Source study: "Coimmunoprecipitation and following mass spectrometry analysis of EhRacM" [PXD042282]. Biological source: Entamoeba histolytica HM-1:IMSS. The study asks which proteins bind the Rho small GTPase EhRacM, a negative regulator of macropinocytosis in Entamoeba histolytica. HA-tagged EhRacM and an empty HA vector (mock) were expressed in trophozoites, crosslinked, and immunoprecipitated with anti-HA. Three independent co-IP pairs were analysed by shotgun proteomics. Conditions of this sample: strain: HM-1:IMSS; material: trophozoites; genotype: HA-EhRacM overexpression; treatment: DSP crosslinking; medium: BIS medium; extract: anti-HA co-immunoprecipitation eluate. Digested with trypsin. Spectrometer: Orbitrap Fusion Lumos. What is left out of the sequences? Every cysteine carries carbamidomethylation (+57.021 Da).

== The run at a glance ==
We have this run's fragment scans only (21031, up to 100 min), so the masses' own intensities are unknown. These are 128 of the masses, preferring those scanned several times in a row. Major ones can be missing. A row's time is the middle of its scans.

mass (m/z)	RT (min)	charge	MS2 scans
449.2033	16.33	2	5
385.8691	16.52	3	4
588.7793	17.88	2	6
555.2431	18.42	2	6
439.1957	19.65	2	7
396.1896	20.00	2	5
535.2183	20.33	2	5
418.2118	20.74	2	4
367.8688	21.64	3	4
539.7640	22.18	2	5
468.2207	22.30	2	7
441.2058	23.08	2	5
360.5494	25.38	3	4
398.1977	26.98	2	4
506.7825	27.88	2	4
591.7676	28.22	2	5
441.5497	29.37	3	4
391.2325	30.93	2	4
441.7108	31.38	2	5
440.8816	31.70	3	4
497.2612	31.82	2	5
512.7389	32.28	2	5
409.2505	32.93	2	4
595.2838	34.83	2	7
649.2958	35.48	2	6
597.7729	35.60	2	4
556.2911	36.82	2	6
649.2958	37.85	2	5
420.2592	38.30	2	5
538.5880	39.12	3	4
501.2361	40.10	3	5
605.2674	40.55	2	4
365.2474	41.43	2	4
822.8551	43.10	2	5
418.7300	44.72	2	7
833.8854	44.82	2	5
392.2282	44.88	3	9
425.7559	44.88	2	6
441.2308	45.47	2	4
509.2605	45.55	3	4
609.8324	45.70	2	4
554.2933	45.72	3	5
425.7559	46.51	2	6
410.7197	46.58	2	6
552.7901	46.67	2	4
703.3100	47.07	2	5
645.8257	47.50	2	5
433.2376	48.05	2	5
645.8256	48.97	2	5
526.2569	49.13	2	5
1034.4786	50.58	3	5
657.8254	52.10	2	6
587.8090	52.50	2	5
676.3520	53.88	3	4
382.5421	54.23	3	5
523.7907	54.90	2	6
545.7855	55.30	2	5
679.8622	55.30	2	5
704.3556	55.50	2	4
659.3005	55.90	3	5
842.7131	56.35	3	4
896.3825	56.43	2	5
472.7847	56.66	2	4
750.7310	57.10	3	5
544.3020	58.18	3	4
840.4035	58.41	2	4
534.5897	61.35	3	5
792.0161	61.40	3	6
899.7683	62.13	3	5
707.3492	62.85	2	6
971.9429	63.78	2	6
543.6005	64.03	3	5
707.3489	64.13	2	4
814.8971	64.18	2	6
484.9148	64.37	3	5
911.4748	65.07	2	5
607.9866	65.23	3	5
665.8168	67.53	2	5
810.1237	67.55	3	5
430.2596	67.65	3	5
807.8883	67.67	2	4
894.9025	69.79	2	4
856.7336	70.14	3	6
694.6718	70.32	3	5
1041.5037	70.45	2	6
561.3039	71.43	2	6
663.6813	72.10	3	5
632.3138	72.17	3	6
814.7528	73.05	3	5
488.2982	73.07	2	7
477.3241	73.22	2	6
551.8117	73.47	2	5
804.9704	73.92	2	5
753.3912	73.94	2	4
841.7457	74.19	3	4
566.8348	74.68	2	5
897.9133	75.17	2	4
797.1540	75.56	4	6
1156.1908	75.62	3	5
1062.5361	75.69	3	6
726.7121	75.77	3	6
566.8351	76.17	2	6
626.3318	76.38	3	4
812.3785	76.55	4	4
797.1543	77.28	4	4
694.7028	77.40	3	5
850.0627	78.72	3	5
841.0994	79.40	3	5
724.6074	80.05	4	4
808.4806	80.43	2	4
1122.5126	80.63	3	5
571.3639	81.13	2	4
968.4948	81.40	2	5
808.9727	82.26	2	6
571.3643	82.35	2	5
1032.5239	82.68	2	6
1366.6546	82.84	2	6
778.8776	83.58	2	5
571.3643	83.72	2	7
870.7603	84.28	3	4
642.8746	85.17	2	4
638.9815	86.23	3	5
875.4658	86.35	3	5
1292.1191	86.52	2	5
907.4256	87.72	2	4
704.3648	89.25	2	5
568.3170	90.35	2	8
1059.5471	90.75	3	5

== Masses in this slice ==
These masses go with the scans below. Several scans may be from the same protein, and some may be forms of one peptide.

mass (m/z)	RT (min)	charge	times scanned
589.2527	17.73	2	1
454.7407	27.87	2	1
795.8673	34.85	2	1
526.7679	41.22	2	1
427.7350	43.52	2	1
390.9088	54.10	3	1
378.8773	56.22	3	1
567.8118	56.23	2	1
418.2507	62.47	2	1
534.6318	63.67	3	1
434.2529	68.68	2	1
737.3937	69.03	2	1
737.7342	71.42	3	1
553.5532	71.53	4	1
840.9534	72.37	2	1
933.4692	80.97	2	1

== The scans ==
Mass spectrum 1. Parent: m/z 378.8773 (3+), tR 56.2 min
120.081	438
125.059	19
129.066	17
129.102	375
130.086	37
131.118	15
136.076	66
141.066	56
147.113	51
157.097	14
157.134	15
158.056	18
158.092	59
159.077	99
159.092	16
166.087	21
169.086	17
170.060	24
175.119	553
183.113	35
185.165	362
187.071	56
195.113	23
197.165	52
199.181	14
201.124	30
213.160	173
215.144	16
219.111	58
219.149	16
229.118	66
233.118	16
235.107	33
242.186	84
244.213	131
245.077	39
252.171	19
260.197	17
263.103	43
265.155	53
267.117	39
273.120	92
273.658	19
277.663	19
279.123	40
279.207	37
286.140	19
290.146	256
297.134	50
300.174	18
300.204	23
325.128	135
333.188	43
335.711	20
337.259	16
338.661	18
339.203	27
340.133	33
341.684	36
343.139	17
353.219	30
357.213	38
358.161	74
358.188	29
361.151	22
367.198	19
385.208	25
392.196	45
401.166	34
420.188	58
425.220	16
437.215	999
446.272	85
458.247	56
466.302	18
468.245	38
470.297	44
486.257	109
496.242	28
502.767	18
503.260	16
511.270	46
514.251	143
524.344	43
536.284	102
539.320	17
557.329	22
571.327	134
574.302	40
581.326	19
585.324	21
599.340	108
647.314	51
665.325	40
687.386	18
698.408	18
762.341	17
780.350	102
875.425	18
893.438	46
Interpretation: IKIDEVFDR
Match confidence: almost certain
Protein: Diaphanous protein, putative (EHI_125300, C4M622)
Ions assigned: 120.081 = Imm-F | 158.092 = y1-NH3 | 175.119 = y1 | 201.124 = int(ID-CO) | 219.111 = y3++ | 229.118 = int(ID) | 235.107 = int(FD-CO) | 242.186 = b2 | 245.077 = int(DE) | 263.103 = int(FD) | 273.120 = y2-NH3 | 290.146 = y2 | 300.174 = b5++ | 337.259 = b3-H2O | 357.213 = int(KID) | 358.161 = int(IDE) | 420.188 = y3-NH3 | 437.215 = y3 | 470.297 = b4 | 486.257 = int(KIDE) | 511.270 = y8++ | 536.284 = y4 | 581.326 = b5-H2O | 599.340 = b5 | 647.314 = y5-H2O | 665.325 = y5 | 698.408 = b6 | 762.341 = y6-H2O | 780.350 = y6 | 875.425 = y7-H2O | 893.438 = y7

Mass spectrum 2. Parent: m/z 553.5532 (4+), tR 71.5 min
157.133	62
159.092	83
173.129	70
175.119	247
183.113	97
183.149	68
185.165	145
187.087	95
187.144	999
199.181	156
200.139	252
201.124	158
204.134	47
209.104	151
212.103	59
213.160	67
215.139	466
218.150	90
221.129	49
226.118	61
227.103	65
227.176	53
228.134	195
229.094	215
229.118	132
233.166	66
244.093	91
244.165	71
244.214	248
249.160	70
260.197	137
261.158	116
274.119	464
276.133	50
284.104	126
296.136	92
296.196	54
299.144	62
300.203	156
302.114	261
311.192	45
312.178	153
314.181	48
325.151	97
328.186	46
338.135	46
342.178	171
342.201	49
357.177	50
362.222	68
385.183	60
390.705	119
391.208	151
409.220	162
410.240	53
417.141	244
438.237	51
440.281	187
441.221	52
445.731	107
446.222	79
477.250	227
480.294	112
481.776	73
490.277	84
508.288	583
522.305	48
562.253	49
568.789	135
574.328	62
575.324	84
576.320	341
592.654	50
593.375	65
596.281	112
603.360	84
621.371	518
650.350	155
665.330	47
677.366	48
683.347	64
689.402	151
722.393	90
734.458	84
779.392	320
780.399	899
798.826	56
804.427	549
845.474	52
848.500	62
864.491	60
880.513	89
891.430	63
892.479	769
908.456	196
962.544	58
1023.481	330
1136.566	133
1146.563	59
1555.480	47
Interpretation: HASLVLINNLIDQPELEHR
Match confidence: almost certain
Protein: Diaphanous protein, putative (EHI_125300, C4M622)
Ions assigned: 175.119 = y1 | 209.104 = b2 | 296.136 = b3 | 311.192 = b6++ | 312.178 = y2 | 342.178 = y5++ | 342.201 = int(LID) | 357.177 = int(IDQ) | 390.705 = y6++ | 391.208 = b4-H2O | 409.220 = b4 | 441.221 = y3 | 445.731 = y7-H2O++ | 446.222 = y7-NH3++ | 480.294 = a5 | 481.776 = b9++ | 490.277 = b5-H2O | 508.288 = b5 | 568.789 = y9++ | 593.375 = a6 | 603.360 = b6-H2O | 621.371 = b6 | 683.347 = y5 | 734.458 = b7 | 780.399 = y6 | 848.500 = b8 | 891.430 = y7-NH3 | 908.456 = y7 | 962.544 = b9 | 1023.481 = y8 | 1136.566 = y9

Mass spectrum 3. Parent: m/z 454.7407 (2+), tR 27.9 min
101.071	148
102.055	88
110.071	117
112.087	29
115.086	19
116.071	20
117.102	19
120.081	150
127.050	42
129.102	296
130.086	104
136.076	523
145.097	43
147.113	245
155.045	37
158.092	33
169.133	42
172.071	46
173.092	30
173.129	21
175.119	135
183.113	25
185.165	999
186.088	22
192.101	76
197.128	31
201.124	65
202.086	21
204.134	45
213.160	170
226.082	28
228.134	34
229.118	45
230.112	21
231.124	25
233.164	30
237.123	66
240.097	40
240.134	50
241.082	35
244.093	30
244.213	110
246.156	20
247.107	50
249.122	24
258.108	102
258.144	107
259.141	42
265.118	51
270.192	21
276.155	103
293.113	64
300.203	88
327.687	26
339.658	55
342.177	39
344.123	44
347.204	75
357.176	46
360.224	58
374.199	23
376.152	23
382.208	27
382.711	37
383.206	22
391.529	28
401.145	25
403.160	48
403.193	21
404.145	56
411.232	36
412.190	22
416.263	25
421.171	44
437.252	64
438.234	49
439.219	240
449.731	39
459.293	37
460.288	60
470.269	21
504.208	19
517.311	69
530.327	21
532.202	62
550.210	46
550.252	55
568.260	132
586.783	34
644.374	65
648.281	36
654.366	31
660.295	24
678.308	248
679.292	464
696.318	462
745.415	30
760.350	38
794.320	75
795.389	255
Interpretation: LVQEYEK
Match confidence: almost certain
Protein: Diaphanous protein, putative (EHI_125300, C4M622)
Ions assigned: 101.071 = Imm-Q | 102.055 = Imm-E | 129.102 = y1-H2O | 130.086 = y1-NH3 | 136.076 = Imm-Y | 147.113 = y1 | 185.165 = a2 | 213.160 = b2 | 228.134 = int(VQ) | 230.112 = int(QE-CO) | 240.097 = int(QE-H2O) | 258.108 = int(QE) | 258.144 = y2-H2O | 265.118 = int(EY-CO) | 276.155 = y2 | 293.113 = int(EY) | 339.658 = y5-H2O++ | 357.176 = int(VQE) | 403.160 = int(QEY-H2O) | 421.171 = int(QEY) | 439.219 = y3 | 550.210 = int(QEYE) | 550.252 = y4-H2O | 568.260 = y4 | 678.308 = y5-H2O | 679.292 = y5-NH3 | 696.318 = y5 | 795.389 = y6

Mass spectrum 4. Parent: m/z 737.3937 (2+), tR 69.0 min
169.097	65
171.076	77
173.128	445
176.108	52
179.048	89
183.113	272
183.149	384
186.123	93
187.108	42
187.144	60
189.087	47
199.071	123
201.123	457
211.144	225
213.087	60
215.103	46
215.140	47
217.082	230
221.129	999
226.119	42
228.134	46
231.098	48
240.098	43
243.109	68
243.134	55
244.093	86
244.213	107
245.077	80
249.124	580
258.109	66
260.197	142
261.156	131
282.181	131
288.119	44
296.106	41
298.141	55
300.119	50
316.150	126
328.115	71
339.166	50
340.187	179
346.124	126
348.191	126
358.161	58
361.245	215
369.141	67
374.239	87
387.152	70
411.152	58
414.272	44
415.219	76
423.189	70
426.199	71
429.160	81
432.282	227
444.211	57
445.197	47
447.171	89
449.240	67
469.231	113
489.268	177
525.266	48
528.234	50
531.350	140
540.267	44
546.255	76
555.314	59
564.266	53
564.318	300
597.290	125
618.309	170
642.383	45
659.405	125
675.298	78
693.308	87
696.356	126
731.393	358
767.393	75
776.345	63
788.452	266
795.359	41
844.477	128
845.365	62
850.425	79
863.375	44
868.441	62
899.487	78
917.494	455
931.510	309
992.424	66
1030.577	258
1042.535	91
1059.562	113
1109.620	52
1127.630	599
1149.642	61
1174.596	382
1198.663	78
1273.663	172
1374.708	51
Interpretation: VTVDQSILEDLNK
Match confidence: almost certain
Protein: Diaphanous protein, putative (EHI_125300, C4M622)
Ions assigned: 173.128 = a2 | 183.113 = b2-H2O | 201.123 = b2 | 261.156 = y2 | 282.181 = b3-H2O | 298.141 = int(TVD-H2O) | 316.150 = int(TVD) | 358.161 = int(LED) | 374.239 = y3 | 415.219 = b4 | 444.211 = int(TVDQ) | 489.268 = y4 | 525.266 = b5-H2O | 618.309 = y5 | 731.393 = y6 | 844.477 = y7 | 931.510 = y8 | 1042.535 = y9-NH3 | 1059.562 = y9 | 1174.596 = y10 | 1273.663 = y11 | 1374.708 = y12
Likely also present: TFVTDETSEAPLEEQVATLK/3 at m/z 736.70, with 249.124 = b2 | 260.197 = y2 | 348.191 = b3 | 361.245 = y3 | 432.282 = y4 | 449.240 = b4 | 531.350 = y5 | 564.266 = b5 | 659.405 = y6 | 693.308 = b6 | 788.452 = y7 | 917.494 = y8 | 1030.577 = y9 | 1127.630 = y10 | 1198.663 = y11

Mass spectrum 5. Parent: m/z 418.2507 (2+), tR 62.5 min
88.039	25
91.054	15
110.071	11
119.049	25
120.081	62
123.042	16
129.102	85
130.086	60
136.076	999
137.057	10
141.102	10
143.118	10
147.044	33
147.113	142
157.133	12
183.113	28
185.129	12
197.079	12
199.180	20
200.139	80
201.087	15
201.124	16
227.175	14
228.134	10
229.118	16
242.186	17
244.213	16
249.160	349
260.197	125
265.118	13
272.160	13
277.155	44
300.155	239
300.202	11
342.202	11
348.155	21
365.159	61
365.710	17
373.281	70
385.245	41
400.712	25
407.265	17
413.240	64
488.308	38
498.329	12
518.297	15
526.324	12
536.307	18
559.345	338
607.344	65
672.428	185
Interpretation: YLADLLK
Match confidence: almost certain
Protein: Diaphanous protein, putative (EHI_125300, C4M622)
Ions assigned: 88.039 = Imm-D | 129.102 = y1-H2O | 130.086 = y1-NH3 | 136.076 = Imm-Y | 147.113 = y1 | 157.133 = int(LA-CO) | 185.129 = int(LA) | 199.180 = int(LL-CO) | 201.124 = int(DL-CO) | 227.175 = int(LL) | 229.118 = int(DL) | 242.186 = y2-H2O | 249.160 = a2 | 260.197 = y2 | 277.155 = b2 | 300.155 = int(LAD) | 342.202 = int(DLL) | 373.281 = y3 | 413.240 = int(LADL) | 488.308 = y4 | 559.345 = y5 | 672.428 = y6

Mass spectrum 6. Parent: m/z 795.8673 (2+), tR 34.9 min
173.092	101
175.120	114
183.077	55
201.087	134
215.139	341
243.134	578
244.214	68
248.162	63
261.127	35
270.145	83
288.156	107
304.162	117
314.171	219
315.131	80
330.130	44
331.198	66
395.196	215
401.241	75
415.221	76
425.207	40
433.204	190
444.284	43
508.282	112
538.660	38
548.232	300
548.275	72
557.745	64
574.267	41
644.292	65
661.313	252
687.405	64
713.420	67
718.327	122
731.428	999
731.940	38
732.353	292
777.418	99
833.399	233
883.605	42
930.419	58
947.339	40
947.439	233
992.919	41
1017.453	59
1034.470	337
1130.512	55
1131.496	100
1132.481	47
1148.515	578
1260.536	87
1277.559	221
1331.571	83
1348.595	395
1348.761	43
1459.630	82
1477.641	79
Interpretation: IEAENSNTAIDEER
Match confidence: almost certain
Protein: Diaphanous protein, putative (EHI_125300, C4M622)
Ions assigned: 173.092 = int(TA) | 175.120 = y1 | 183.077 = int(EA-H2O) | 201.087 = int(EA) | 215.139 = a2 | 243.134 = b2 | 304.162 = y2 | 314.171 = b3 | 315.131 = int(AEN) | 330.130 = int(EAE) | 425.207 = b4-H2O | 433.204 = y3 | 548.232 = y4 | 644.292 = b6 | 661.313 = y5 | 732.353 = y6 | 833.399 = y7 | 930.419 = b9 | 947.439 = y8 | 1017.453 = y9-NH3 | 1034.470 = y9 | 1130.512 = y10-H2O | 1131.496 = y10-NH3 | 1148.515 = y10 | 1260.536 = y11-NH3 | 1277.559 = y11 | 1331.571 = y12-NH3 | 1348.595 = y12 | 1459.630 = y13-H2O | 1477.641 = y13

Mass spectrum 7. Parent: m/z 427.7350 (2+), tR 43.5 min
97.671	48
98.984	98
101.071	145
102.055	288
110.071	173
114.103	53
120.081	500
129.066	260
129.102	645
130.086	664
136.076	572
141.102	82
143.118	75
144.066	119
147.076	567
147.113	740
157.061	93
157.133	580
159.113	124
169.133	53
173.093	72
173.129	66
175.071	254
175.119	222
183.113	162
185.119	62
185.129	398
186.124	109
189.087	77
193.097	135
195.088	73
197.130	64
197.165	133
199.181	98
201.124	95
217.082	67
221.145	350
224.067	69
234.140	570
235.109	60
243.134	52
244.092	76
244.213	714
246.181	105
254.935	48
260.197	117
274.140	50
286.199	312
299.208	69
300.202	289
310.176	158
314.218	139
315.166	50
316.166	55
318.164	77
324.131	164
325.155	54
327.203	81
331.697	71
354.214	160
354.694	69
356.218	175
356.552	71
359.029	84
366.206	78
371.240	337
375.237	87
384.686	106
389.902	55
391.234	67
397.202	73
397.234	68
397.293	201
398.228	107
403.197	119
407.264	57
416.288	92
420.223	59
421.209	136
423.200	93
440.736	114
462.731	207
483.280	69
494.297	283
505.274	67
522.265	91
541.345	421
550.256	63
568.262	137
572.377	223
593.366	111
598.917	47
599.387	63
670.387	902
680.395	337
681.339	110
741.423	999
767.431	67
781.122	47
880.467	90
Interpretation: SSSVSFIK
Match confidence: almost certain
Protein: Diaphanous protein, putative (EHI_125300, C4M622)
Ions assigned: 120.081 = Imm-F | 129.102 = y1-H2O | 130.086 = y1-NH3 | 147.076 = a2 | 147.113 = y1 | 157.061 = b2-H2O | 175.071 = b2 | 244.092 = b3-H2O | 260.197 = y2 | 274.140 = int(SSV) | 331.697 = y6-H2O++ | 407.264 = y3 | 421.209 = int(SVSF) | 494.297 = y4 | 593.366 = y5 | 680.395 = y6 | 767.431 = y7
Likely also present: IAEGLPVR/2 at m/z 427.76, with 175.119 = y1 | 185.129 = b2 | 371.240 = y3 | 541.345 = y5 | 670.387 = y6 | 741.423 = y7

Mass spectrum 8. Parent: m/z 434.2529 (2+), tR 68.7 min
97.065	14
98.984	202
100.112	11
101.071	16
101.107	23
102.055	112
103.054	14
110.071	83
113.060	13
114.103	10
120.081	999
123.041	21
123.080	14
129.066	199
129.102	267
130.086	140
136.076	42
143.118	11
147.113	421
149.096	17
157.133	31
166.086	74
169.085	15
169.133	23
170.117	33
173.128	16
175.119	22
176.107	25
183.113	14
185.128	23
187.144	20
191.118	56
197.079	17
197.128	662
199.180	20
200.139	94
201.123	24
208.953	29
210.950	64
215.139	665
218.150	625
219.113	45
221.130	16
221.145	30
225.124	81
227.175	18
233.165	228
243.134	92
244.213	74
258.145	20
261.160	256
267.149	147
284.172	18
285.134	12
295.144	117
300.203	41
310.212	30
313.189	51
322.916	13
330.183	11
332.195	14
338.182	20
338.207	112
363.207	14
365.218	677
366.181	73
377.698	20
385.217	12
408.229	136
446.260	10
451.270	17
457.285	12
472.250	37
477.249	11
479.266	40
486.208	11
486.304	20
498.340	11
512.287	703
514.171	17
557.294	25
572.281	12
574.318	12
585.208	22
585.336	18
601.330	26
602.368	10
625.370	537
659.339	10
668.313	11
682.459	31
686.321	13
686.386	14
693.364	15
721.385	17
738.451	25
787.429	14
Interpretation: EILFFAK
Match confidence: highly likely
Alternatives: ELLFFAK - less likely
I/L variants: identical fragment masses.
Protein: Diaphanous protein, putative (EHI_125300, C4M622)
Ions assigned (first sequence): 101.107 = Imm-K | 102.055 = a1 | 120.081 = Imm-F | 129.102 = y1-H2O | 130.086 = y1-NH3 | 147.113 = y1 | 191.118 = int(FA-CO) | 199.180 = int(IL-CO) | 200.139 = y2-H2O | 201.123 = y2-NH3 | 215.139 = a2 | 218.150 = y2 | 219.113 = int(FA) | 225.124 = b2-H2O | 227.175 = int(IL) | 233.165 = int(LF-CO) | 243.134 = b2 | 261.160 = int(LF) | 267.149 = int(FF-CO) | 295.144 = int(FF) | 313.189 = y5++ | 338.207 = b3-H2O | 365.218 = y3 | 366.181 = int(FFA) | 408.229 = int(LFF) | 479.266 = int(LFFA) | 512.287 = y4 | 625.370 = y5 | 721.385 = b6 | 738.451 = y6

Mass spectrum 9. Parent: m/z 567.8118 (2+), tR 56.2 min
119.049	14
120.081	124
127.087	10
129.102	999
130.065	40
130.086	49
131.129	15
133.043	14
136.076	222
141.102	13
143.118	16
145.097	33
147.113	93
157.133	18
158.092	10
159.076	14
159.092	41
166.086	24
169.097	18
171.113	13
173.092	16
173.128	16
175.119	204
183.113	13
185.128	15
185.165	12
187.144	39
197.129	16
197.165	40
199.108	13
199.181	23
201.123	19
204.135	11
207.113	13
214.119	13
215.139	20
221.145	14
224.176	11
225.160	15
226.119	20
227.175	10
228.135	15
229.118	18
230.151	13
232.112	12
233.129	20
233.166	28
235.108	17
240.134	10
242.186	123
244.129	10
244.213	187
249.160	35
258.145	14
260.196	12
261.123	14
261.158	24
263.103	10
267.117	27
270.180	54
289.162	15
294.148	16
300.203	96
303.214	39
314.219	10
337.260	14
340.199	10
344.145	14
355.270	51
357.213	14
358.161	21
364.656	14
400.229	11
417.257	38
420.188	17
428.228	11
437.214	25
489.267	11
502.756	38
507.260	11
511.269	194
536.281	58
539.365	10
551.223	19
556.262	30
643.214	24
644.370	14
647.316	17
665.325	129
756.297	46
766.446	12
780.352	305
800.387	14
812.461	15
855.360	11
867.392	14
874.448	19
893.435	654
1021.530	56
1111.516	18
The same neutral mass as scan 1, at another charge and at about the same time. Recurring here: scan 1's b2, y1, y3, y4, y5, y6, y7 and y8++.
Interpretation: IKIDEVFDR
Match confidence: almost certain
Protein: Diaphanous protein, putative (EHI_125300, C4M622)
Ions assigned: 120.081 = Imm-F | 158.092 = y1-NH3 | 175.119 = y1 | 224.176 = b2-H2O | 225.160 = b2-NH3 | 242.186 = b2 | 337.260 = b3-H2O | 344.145 = int(DEV) | 355.270 = b3 | 357.213 = int(KID) | 358.161 = int(IDE) | 420.188 = y3-NH3 | 437.214 = y3 | 502.756 = y8-NH3++ | 511.269 = y8++ | 536.281 = y4 | 647.316 = y5-H2O | 665.325 = y5 | 780.352 = y6 | 893.435 = y7 | 1021.530 = y8

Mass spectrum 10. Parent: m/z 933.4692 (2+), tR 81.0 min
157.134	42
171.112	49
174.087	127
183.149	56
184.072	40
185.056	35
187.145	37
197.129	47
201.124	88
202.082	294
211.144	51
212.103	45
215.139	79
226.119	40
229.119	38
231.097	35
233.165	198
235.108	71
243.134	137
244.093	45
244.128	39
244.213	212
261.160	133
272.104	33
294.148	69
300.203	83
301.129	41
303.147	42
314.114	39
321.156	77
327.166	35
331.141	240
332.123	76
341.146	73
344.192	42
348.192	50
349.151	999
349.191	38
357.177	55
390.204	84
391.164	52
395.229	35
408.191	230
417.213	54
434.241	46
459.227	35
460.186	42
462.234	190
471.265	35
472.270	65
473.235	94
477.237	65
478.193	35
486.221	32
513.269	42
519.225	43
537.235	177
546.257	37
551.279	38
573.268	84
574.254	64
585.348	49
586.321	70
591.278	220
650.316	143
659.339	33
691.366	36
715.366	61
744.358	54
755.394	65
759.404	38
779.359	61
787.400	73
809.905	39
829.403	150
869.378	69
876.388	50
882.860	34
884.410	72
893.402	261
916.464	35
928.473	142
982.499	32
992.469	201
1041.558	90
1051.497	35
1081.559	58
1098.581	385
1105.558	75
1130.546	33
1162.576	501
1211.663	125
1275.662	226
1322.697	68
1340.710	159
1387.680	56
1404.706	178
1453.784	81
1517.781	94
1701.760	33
Interpretation: NSFIEIGLVNELENM(ox)K
Match confidence: almost certain
Protein: Diaphanous protein, putative (EHI_125300, C4M622)
Ions assigned: 171.112 = int(IG) | 174.087 = a2 | 184.072 = b2-H2O | 185.056 = b2-NH3 | 202.082 = b2 | 215.139 = int(IE-CO) | 233.165 = int(FI-CO) | 235.108 = int(SF) | 243.134 = int(IE) | 244.093 = int(NE) | 261.160 = int(FI) | 294.148 = y2 | 321.156 = a3 | 331.141 = b3-H2O | 332.123 = b3-NH3 | 344.192 = y3-CH4SO | 348.192 = int(SFI) | 349.151 = b3 | 357.177 = int(NEL) | 390.204 = int(FIE) | 391.164 = y3-NH3 | 408.191 = y3 | 434.241 = a4 | 462.234 = b4 | 473.235 = y4-CH4SO | 477.237 = int(SFIE) | 486.221 = int(NELE) | 519.225 = y4-H2O | 537.235 = y4 | 573.268 = b5-H2O | 574.254 = b5-NH3 | 586.321 = y5-CH4SO | 591.278 = b5 | 650.316 = y5 | 715.366 = y6-CH4SO | 744.358 = b7-NH3 | 759.404 = y13++ | 779.359 = y6 | 829.403 = y7-CH4SO | 893.402 = y7 | 928.473 = y8-CH4SO | 992.469 = y8 | 1041.558 = y9-CH4SO | 1098.581 = y10-CH4SO | 1105.558 = y9 | 1162.576 = y10 | 1211.663 = y11-CH4SO | 1275.662 = y11 | 1340.710 = y12-CH4SO | 1387.680 = y12-NH3 | 1404.706 = y12 | 1453.784 = y13-CH4SO | 1517.781 = y13

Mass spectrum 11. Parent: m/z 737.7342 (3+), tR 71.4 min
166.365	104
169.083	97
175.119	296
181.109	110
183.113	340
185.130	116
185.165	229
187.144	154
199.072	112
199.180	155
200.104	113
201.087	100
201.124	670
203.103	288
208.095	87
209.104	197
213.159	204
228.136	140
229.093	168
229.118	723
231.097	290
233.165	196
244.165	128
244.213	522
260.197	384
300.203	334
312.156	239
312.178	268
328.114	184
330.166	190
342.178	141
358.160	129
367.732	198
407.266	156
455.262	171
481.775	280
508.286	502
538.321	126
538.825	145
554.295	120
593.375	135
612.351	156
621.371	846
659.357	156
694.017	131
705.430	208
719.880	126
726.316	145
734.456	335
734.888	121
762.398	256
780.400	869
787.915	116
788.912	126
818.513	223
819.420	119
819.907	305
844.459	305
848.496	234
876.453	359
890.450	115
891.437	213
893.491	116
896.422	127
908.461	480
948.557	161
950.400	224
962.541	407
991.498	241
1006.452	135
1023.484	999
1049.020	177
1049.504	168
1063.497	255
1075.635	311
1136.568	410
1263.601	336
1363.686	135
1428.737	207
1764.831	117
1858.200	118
Same neutral mass as scan 2, in a different charge state and at about the same time. Shared peaks include that scan's b9++, y1, y2, y5++, y6, y7, y8 and y9.
Interpretation: HASLVLINNLIDQPELEHR
Match confidence: almost certain
Protein: Diaphanous protein, putative (EHI_125300, C4M622)
Ions assigned: 175.119 = y1 | 181.109 = a2 | 183.113 = int(SL-H2O) | 185.165 = int(LV-CO) | 201.124 = int(SL) | 209.104 = b2 | 213.159 = int(LV) | 228.136 = int(IN) | 229.093 = int(NN) | 312.178 = y2 | 342.178 = y5++ | 367.732 = b7++ | 455.262 = int(LINN) | 481.775 = b9++ | 508.286 = b5 | 538.321 = b10++ | 538.825 = b10++ isotope | 593.375 = a6 | 621.371 = b6 | 734.456 = b7 | 780.400 = y6 | 848.496 = b8 | 890.450 = y7-H2O | 891.437 = y7-NH3 | 908.461 = y7 | 962.541 = b9 | 1006.452 = y8-NH3 | 1023.484 = y8 | 1075.635 = b10 | 1136.568 = y9 | 1363.686 = y11
Likely also present: LDTELDANDM(ox)KELAQVFIK/3 at m/z 737.04, with 229.118 = b2 | 260.197 = y2 | 330.166 = b3 | 407.266 = y3 | 705.430 = y6 | 818.513 = y7

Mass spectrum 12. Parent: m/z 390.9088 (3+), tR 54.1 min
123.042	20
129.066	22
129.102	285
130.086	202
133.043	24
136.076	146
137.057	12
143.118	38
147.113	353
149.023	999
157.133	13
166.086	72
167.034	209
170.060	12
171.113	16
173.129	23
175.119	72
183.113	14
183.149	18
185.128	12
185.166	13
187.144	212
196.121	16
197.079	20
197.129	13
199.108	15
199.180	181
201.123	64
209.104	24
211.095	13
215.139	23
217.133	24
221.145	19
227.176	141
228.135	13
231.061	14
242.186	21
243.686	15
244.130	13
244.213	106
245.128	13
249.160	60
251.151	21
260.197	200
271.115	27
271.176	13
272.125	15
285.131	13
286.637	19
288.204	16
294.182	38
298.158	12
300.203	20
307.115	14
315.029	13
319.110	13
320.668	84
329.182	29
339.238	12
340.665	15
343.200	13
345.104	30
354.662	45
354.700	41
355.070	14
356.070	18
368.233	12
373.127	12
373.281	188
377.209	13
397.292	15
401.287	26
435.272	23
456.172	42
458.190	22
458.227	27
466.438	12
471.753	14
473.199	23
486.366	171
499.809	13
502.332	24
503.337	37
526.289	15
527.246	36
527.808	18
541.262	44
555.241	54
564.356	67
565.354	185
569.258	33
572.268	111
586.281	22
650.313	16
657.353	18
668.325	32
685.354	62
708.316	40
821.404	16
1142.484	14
Interpretation: VKDDNLLLIK
Match confidence: almost certain
Protein: Diaphanous protein, putative (EHI_125300, C4M622)
Ions assigned: 129.102 = y1-H2O | 130.086 = y1-NH3 | 147.113 = y1 | 187.144 = y3++ | 242.186 = y2-H2O | 243.686 = y4++ | 260.197 = y2 | 286.637 = b5++ | 343.200 = b3 | 345.104 = int(DDN) | 373.281 = y3 | 458.190 = int(DDNL) | 458.227 = b4 | 473.199 = int(KDDN) | 486.366 = y4 | 527.808 = y9-NH3++ | 555.241 = b5-NH3 | 572.268 = b5 | 657.353 = a6 | 668.325 = b6-NH3 | 685.354 = b6

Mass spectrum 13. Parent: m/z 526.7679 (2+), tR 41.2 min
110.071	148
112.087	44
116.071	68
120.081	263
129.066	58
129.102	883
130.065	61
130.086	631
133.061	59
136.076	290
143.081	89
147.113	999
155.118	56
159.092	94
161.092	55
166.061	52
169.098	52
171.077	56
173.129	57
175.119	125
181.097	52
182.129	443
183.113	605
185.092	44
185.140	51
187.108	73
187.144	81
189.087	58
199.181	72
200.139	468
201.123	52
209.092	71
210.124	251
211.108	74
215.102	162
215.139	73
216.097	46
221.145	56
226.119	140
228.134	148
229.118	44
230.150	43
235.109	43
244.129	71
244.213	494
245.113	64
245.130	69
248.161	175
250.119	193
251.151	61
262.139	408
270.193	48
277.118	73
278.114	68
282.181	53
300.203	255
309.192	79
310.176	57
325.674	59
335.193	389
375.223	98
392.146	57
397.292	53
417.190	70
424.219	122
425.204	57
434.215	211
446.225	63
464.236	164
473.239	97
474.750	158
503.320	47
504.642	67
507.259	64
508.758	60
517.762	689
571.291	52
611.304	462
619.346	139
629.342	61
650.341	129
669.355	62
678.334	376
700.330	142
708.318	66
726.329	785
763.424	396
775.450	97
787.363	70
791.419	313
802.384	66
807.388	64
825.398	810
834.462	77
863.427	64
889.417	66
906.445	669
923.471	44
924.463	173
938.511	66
Interpretation: QVVDFESTK
Match confidence: almost certain
Protein: Diaphanous protein, putative (EHI_125300, C4M622)
Ions assigned: 120.081 = Imm-F | 129.102 = y1-H2O | 130.086 = y1-NH3 | 147.113 = y1 | 161.092 = int(ST-CO) | 171.077 = int(ST-H2O) | 187.108 = int(VD-CO) | 189.087 = int(ST) | 200.139 = a2 | 210.124 = b2-H2O | 211.108 = b2-NH3 | 215.102 = int(VD) | 228.134 = b2 | 230.150 = y2-H2O | 248.161 = y2 | 277.118 = int(FE) | 309.192 = b3-H2O | 310.176 = b3-NH3 | 335.193 = y3 | 392.146 = int(DFE) | 424.219 = b4-H2O | 425.204 = b4-NH3 | 446.225 = y4-H2O | 464.236 = y4 | 517.762 = p-H2O++ | 571.291 = b5-H2O | 611.304 = y5 | 700.330 = b6-H2O | 708.318 = y6-H2O | 726.329 = y6 | 787.363 = b7-H2O | 807.388 = y7-H2O | 825.398 = y7 | 924.463 = y8
Likely also present: NYRPFLDK/2 at m/z 526.78, with 262.139 = y2 | 278.114 = b2 | 375.223 = y3 | 434.215 = b3 | 619.346 = y5 | 678.334 = b5 | 775.450 = y6 | 791.419 = b6 | 906.445 = b7 | 938.511 = y7

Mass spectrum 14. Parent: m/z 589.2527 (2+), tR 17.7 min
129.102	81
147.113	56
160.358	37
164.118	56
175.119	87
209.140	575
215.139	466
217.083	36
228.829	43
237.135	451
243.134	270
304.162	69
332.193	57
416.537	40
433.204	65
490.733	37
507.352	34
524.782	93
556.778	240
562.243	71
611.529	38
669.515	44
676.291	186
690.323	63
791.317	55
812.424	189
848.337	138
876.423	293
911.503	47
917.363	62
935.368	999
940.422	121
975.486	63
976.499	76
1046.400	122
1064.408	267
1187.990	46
Interpretation: IESGDNEEER
Match confidence: almost certain
Protein: Diaphanous protein, putative (EHI_125300, C4M622)
Ions assigned: 175.119 = y1 | 215.139 = a2 | 217.083 = int(ES) | 243.134 = b2 | 304.162 = y2 | 433.204 = y3 | 562.243 = y4 | 676.291 = y5 | 791.317 = y6 | 848.337 = y7 | 917.363 = y8-H2O | 935.368 = y8 | 1046.400 = y9-H2O | 1064.408 = y9

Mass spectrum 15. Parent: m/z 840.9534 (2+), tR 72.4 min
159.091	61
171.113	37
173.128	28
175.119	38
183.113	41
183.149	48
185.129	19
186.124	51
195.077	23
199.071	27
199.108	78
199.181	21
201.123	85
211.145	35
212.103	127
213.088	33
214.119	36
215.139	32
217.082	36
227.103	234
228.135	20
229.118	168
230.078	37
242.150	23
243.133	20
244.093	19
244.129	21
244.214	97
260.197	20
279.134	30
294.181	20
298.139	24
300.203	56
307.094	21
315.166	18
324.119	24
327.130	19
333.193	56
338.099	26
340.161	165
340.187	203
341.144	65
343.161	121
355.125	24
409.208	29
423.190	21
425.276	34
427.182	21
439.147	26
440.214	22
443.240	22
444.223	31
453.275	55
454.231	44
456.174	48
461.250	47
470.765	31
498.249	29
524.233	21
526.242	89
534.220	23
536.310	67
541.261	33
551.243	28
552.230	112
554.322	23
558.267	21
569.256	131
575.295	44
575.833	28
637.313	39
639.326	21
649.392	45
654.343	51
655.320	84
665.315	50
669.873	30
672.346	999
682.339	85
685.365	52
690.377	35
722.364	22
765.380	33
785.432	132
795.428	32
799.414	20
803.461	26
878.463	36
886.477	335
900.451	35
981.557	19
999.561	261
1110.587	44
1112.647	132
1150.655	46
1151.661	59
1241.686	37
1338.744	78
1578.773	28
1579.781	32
Interpretation: IDNPELITIPNQWK
Match confidence: almost certain
Protein: Diaphanous protein, putative (EHI_125300, C4M622)
Ions assigned: 159.091 = Imm-W | 183.149 = int(IP-CO) | 199.108 = int(PE-CO) | 201.123 = a2 | 211.145 = int(IP) | 212.103 = int(NP) | 215.139 = int(IT) | 227.103 = int(PE) | 229.118 = b2 | 230.078 = int(DN) | 243.133 = int(EL) | 315.166 = a3 | 327.130 = int(DNP) | 333.193 = y2 | 340.161 = int(PNQ) | 340.187 = int(PEL) | 341.144 = int(NPE) | 343.161 = b3 | 423.190 = b4-NH3 | 425.276 = int(ITIP) | 440.214 = b4 | 443.240 = y3-H2O | 444.223 = y3-NH3 | 454.231 = int(NPEL) | 456.174 = int(DNPE) | 461.250 = y3 | 526.242 = int(PNQW) | 541.261 = a5 | 551.243 = b5-H2O | 552.230 = b5-NH3 | 554.322 = int(PELIT) | 558.267 = y4-NH3 | 569.256 = b5 | 575.295 = y4 | 654.343 = a6 | 655.320 = y5-NH3 | 665.315 = b6-NH3 | 669.873 = y11++ | 672.346 = y5 | 682.339 = b6 | 785.432 = y6 | 795.428 = b7 | 878.463 = b8-H2O | 886.477 = y7 | 981.557 = y8-H2O | 999.561 = y8 | 1112.647 = y9 | 1241.686 = y10 | 1338.744 = y11

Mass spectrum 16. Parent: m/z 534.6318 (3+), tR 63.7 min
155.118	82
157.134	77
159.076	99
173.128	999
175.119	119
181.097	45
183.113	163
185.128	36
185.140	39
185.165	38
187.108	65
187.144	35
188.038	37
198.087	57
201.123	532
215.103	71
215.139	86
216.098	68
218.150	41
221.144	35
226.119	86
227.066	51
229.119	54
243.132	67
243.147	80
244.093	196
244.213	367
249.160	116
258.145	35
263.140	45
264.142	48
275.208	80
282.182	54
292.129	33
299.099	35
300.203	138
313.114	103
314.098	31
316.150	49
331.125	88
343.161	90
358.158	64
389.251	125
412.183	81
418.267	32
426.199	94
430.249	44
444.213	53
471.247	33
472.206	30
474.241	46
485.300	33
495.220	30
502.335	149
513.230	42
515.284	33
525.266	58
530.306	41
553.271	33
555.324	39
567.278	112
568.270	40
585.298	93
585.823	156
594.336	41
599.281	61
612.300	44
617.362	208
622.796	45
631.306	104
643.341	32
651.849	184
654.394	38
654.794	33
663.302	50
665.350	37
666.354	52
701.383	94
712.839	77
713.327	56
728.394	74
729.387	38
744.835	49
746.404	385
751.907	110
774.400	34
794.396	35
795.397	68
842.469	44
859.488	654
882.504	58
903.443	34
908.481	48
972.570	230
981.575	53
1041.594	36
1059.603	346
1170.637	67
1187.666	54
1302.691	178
Compared with scan 4, this peptide measures about 128.10 Da heavier. Recurring here: that scan's b2. Shifted by that mass: scan 4's y2 to 389.251 (y3 here), y3 to 502.335 (y4 here), y4 to 617.362 (y5 here), y5 to 746.404 (y6 here), y6 to 859.488 (y7 here).
Interpretation: VTVDQSILEDLNKK
Match confidence: almost certain
Protein: Diaphanous protein, putative (EHI_125300, C4M622)
Ions assigned: 173.128 = a2 | 183.113 = b2-H2O | 187.108 = int(VD-CO) | 198.087 = int(QS-H2O) | 201.123 = b2 | 215.103 = int(VD) | 216.098 = int(QS) | 229.119 = int(DL) | 243.147 = int(NK) | 244.093 = int(DQ) | 275.208 = y2 | 282.182 = b3-H2O | 313.114 = int(DQS-H2O) | 316.150 = int(TVD) | 331.125 = int(DQS) | 343.161 = int(VDQ) | 358.158 = int(LED) | 389.251 = y3 | 430.249 = y7++ | 444.213 = int(TVDQ) | 471.247 = int(ILED) | 472.206 = int(EDLN) | 502.335 = y4 | 525.266 = b5-H2O | 530.306 = y9++ | 585.823 = y10-NH3++ | 594.336 = y10++ | 612.300 = b6-H2O | 617.362 = y5 | 643.341 = y11-NH3++ | 651.849 = y11++ | 701.383 = y12++ | 728.394 = b13++ | 746.404 = y6 | 751.907 = y13++ | 842.469 = y7-NH3 | 859.488 = y7 | 972.570 = y8 | 1041.594 = y9-H2O | 1059.603 = y9 | 1170.637 = y10-NH3 | 1187.666 = y10 | 1302.691 = y11

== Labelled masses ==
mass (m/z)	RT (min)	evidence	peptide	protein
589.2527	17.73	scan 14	IESGDNEEER	Diaphanous protein, putative (C4M622)
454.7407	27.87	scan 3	LVQEYEK	Diaphanous protein, putative (C4M622)
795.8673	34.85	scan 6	IEAENSNTAIDEER	Diaphanous protein, putative (C4M622)
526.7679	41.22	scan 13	QVVDFESTK	Diaphanous protein, putative (C4M622)
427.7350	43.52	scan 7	SSSVSFIK	Diaphanous protein, putative (C4M622)
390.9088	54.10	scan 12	VKDDNLLLIK	Diaphanous protein, putative (C4M622)
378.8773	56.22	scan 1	IKIDEVFDR	Diaphanous protein, putative (C4M622)
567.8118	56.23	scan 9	IKIDEVFDR	Diaphanous protein, putative (C4M622)
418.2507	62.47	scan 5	YLADLLK	Diaphanous protein, putative (C4M622)
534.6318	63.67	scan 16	VTVDQSILEDLNKK	Diaphanous protein, putative (C4M622)
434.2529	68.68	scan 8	EILFFAK	Diaphanous protein, putative (C4M622)
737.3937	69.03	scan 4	VTVDQSILEDLNK	Diaphanous protein, putative (C4M622)
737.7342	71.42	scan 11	HASLVLINNLIDQPELEHR	Diaphanous protein, putative (C4M622)
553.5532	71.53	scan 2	HASLVLINNLIDQPELEHR	Diaphanous protein, putative (C4M622)
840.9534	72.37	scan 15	IDNPELITIPNQWK	Diaphanous protein, putative (C4M622)
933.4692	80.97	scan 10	NSFIEIGLVNELENM(ox)K	Diaphanous protein, putative (C4M622)

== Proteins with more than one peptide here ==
- Scans 1, 2, 3, 4, 5, 6, 7, 8, 9, 10, 11, 12, 13, 14, 15 and 16: 14 peptides of Diaphanous protein, putative (EHI_125300, C4M622). These scans cover residues 88-108, 135-141, 158-165, 184-197, 304-322, 327-342, 379-387, 412-428, 457-475 and 483-496 of its 1183 residues.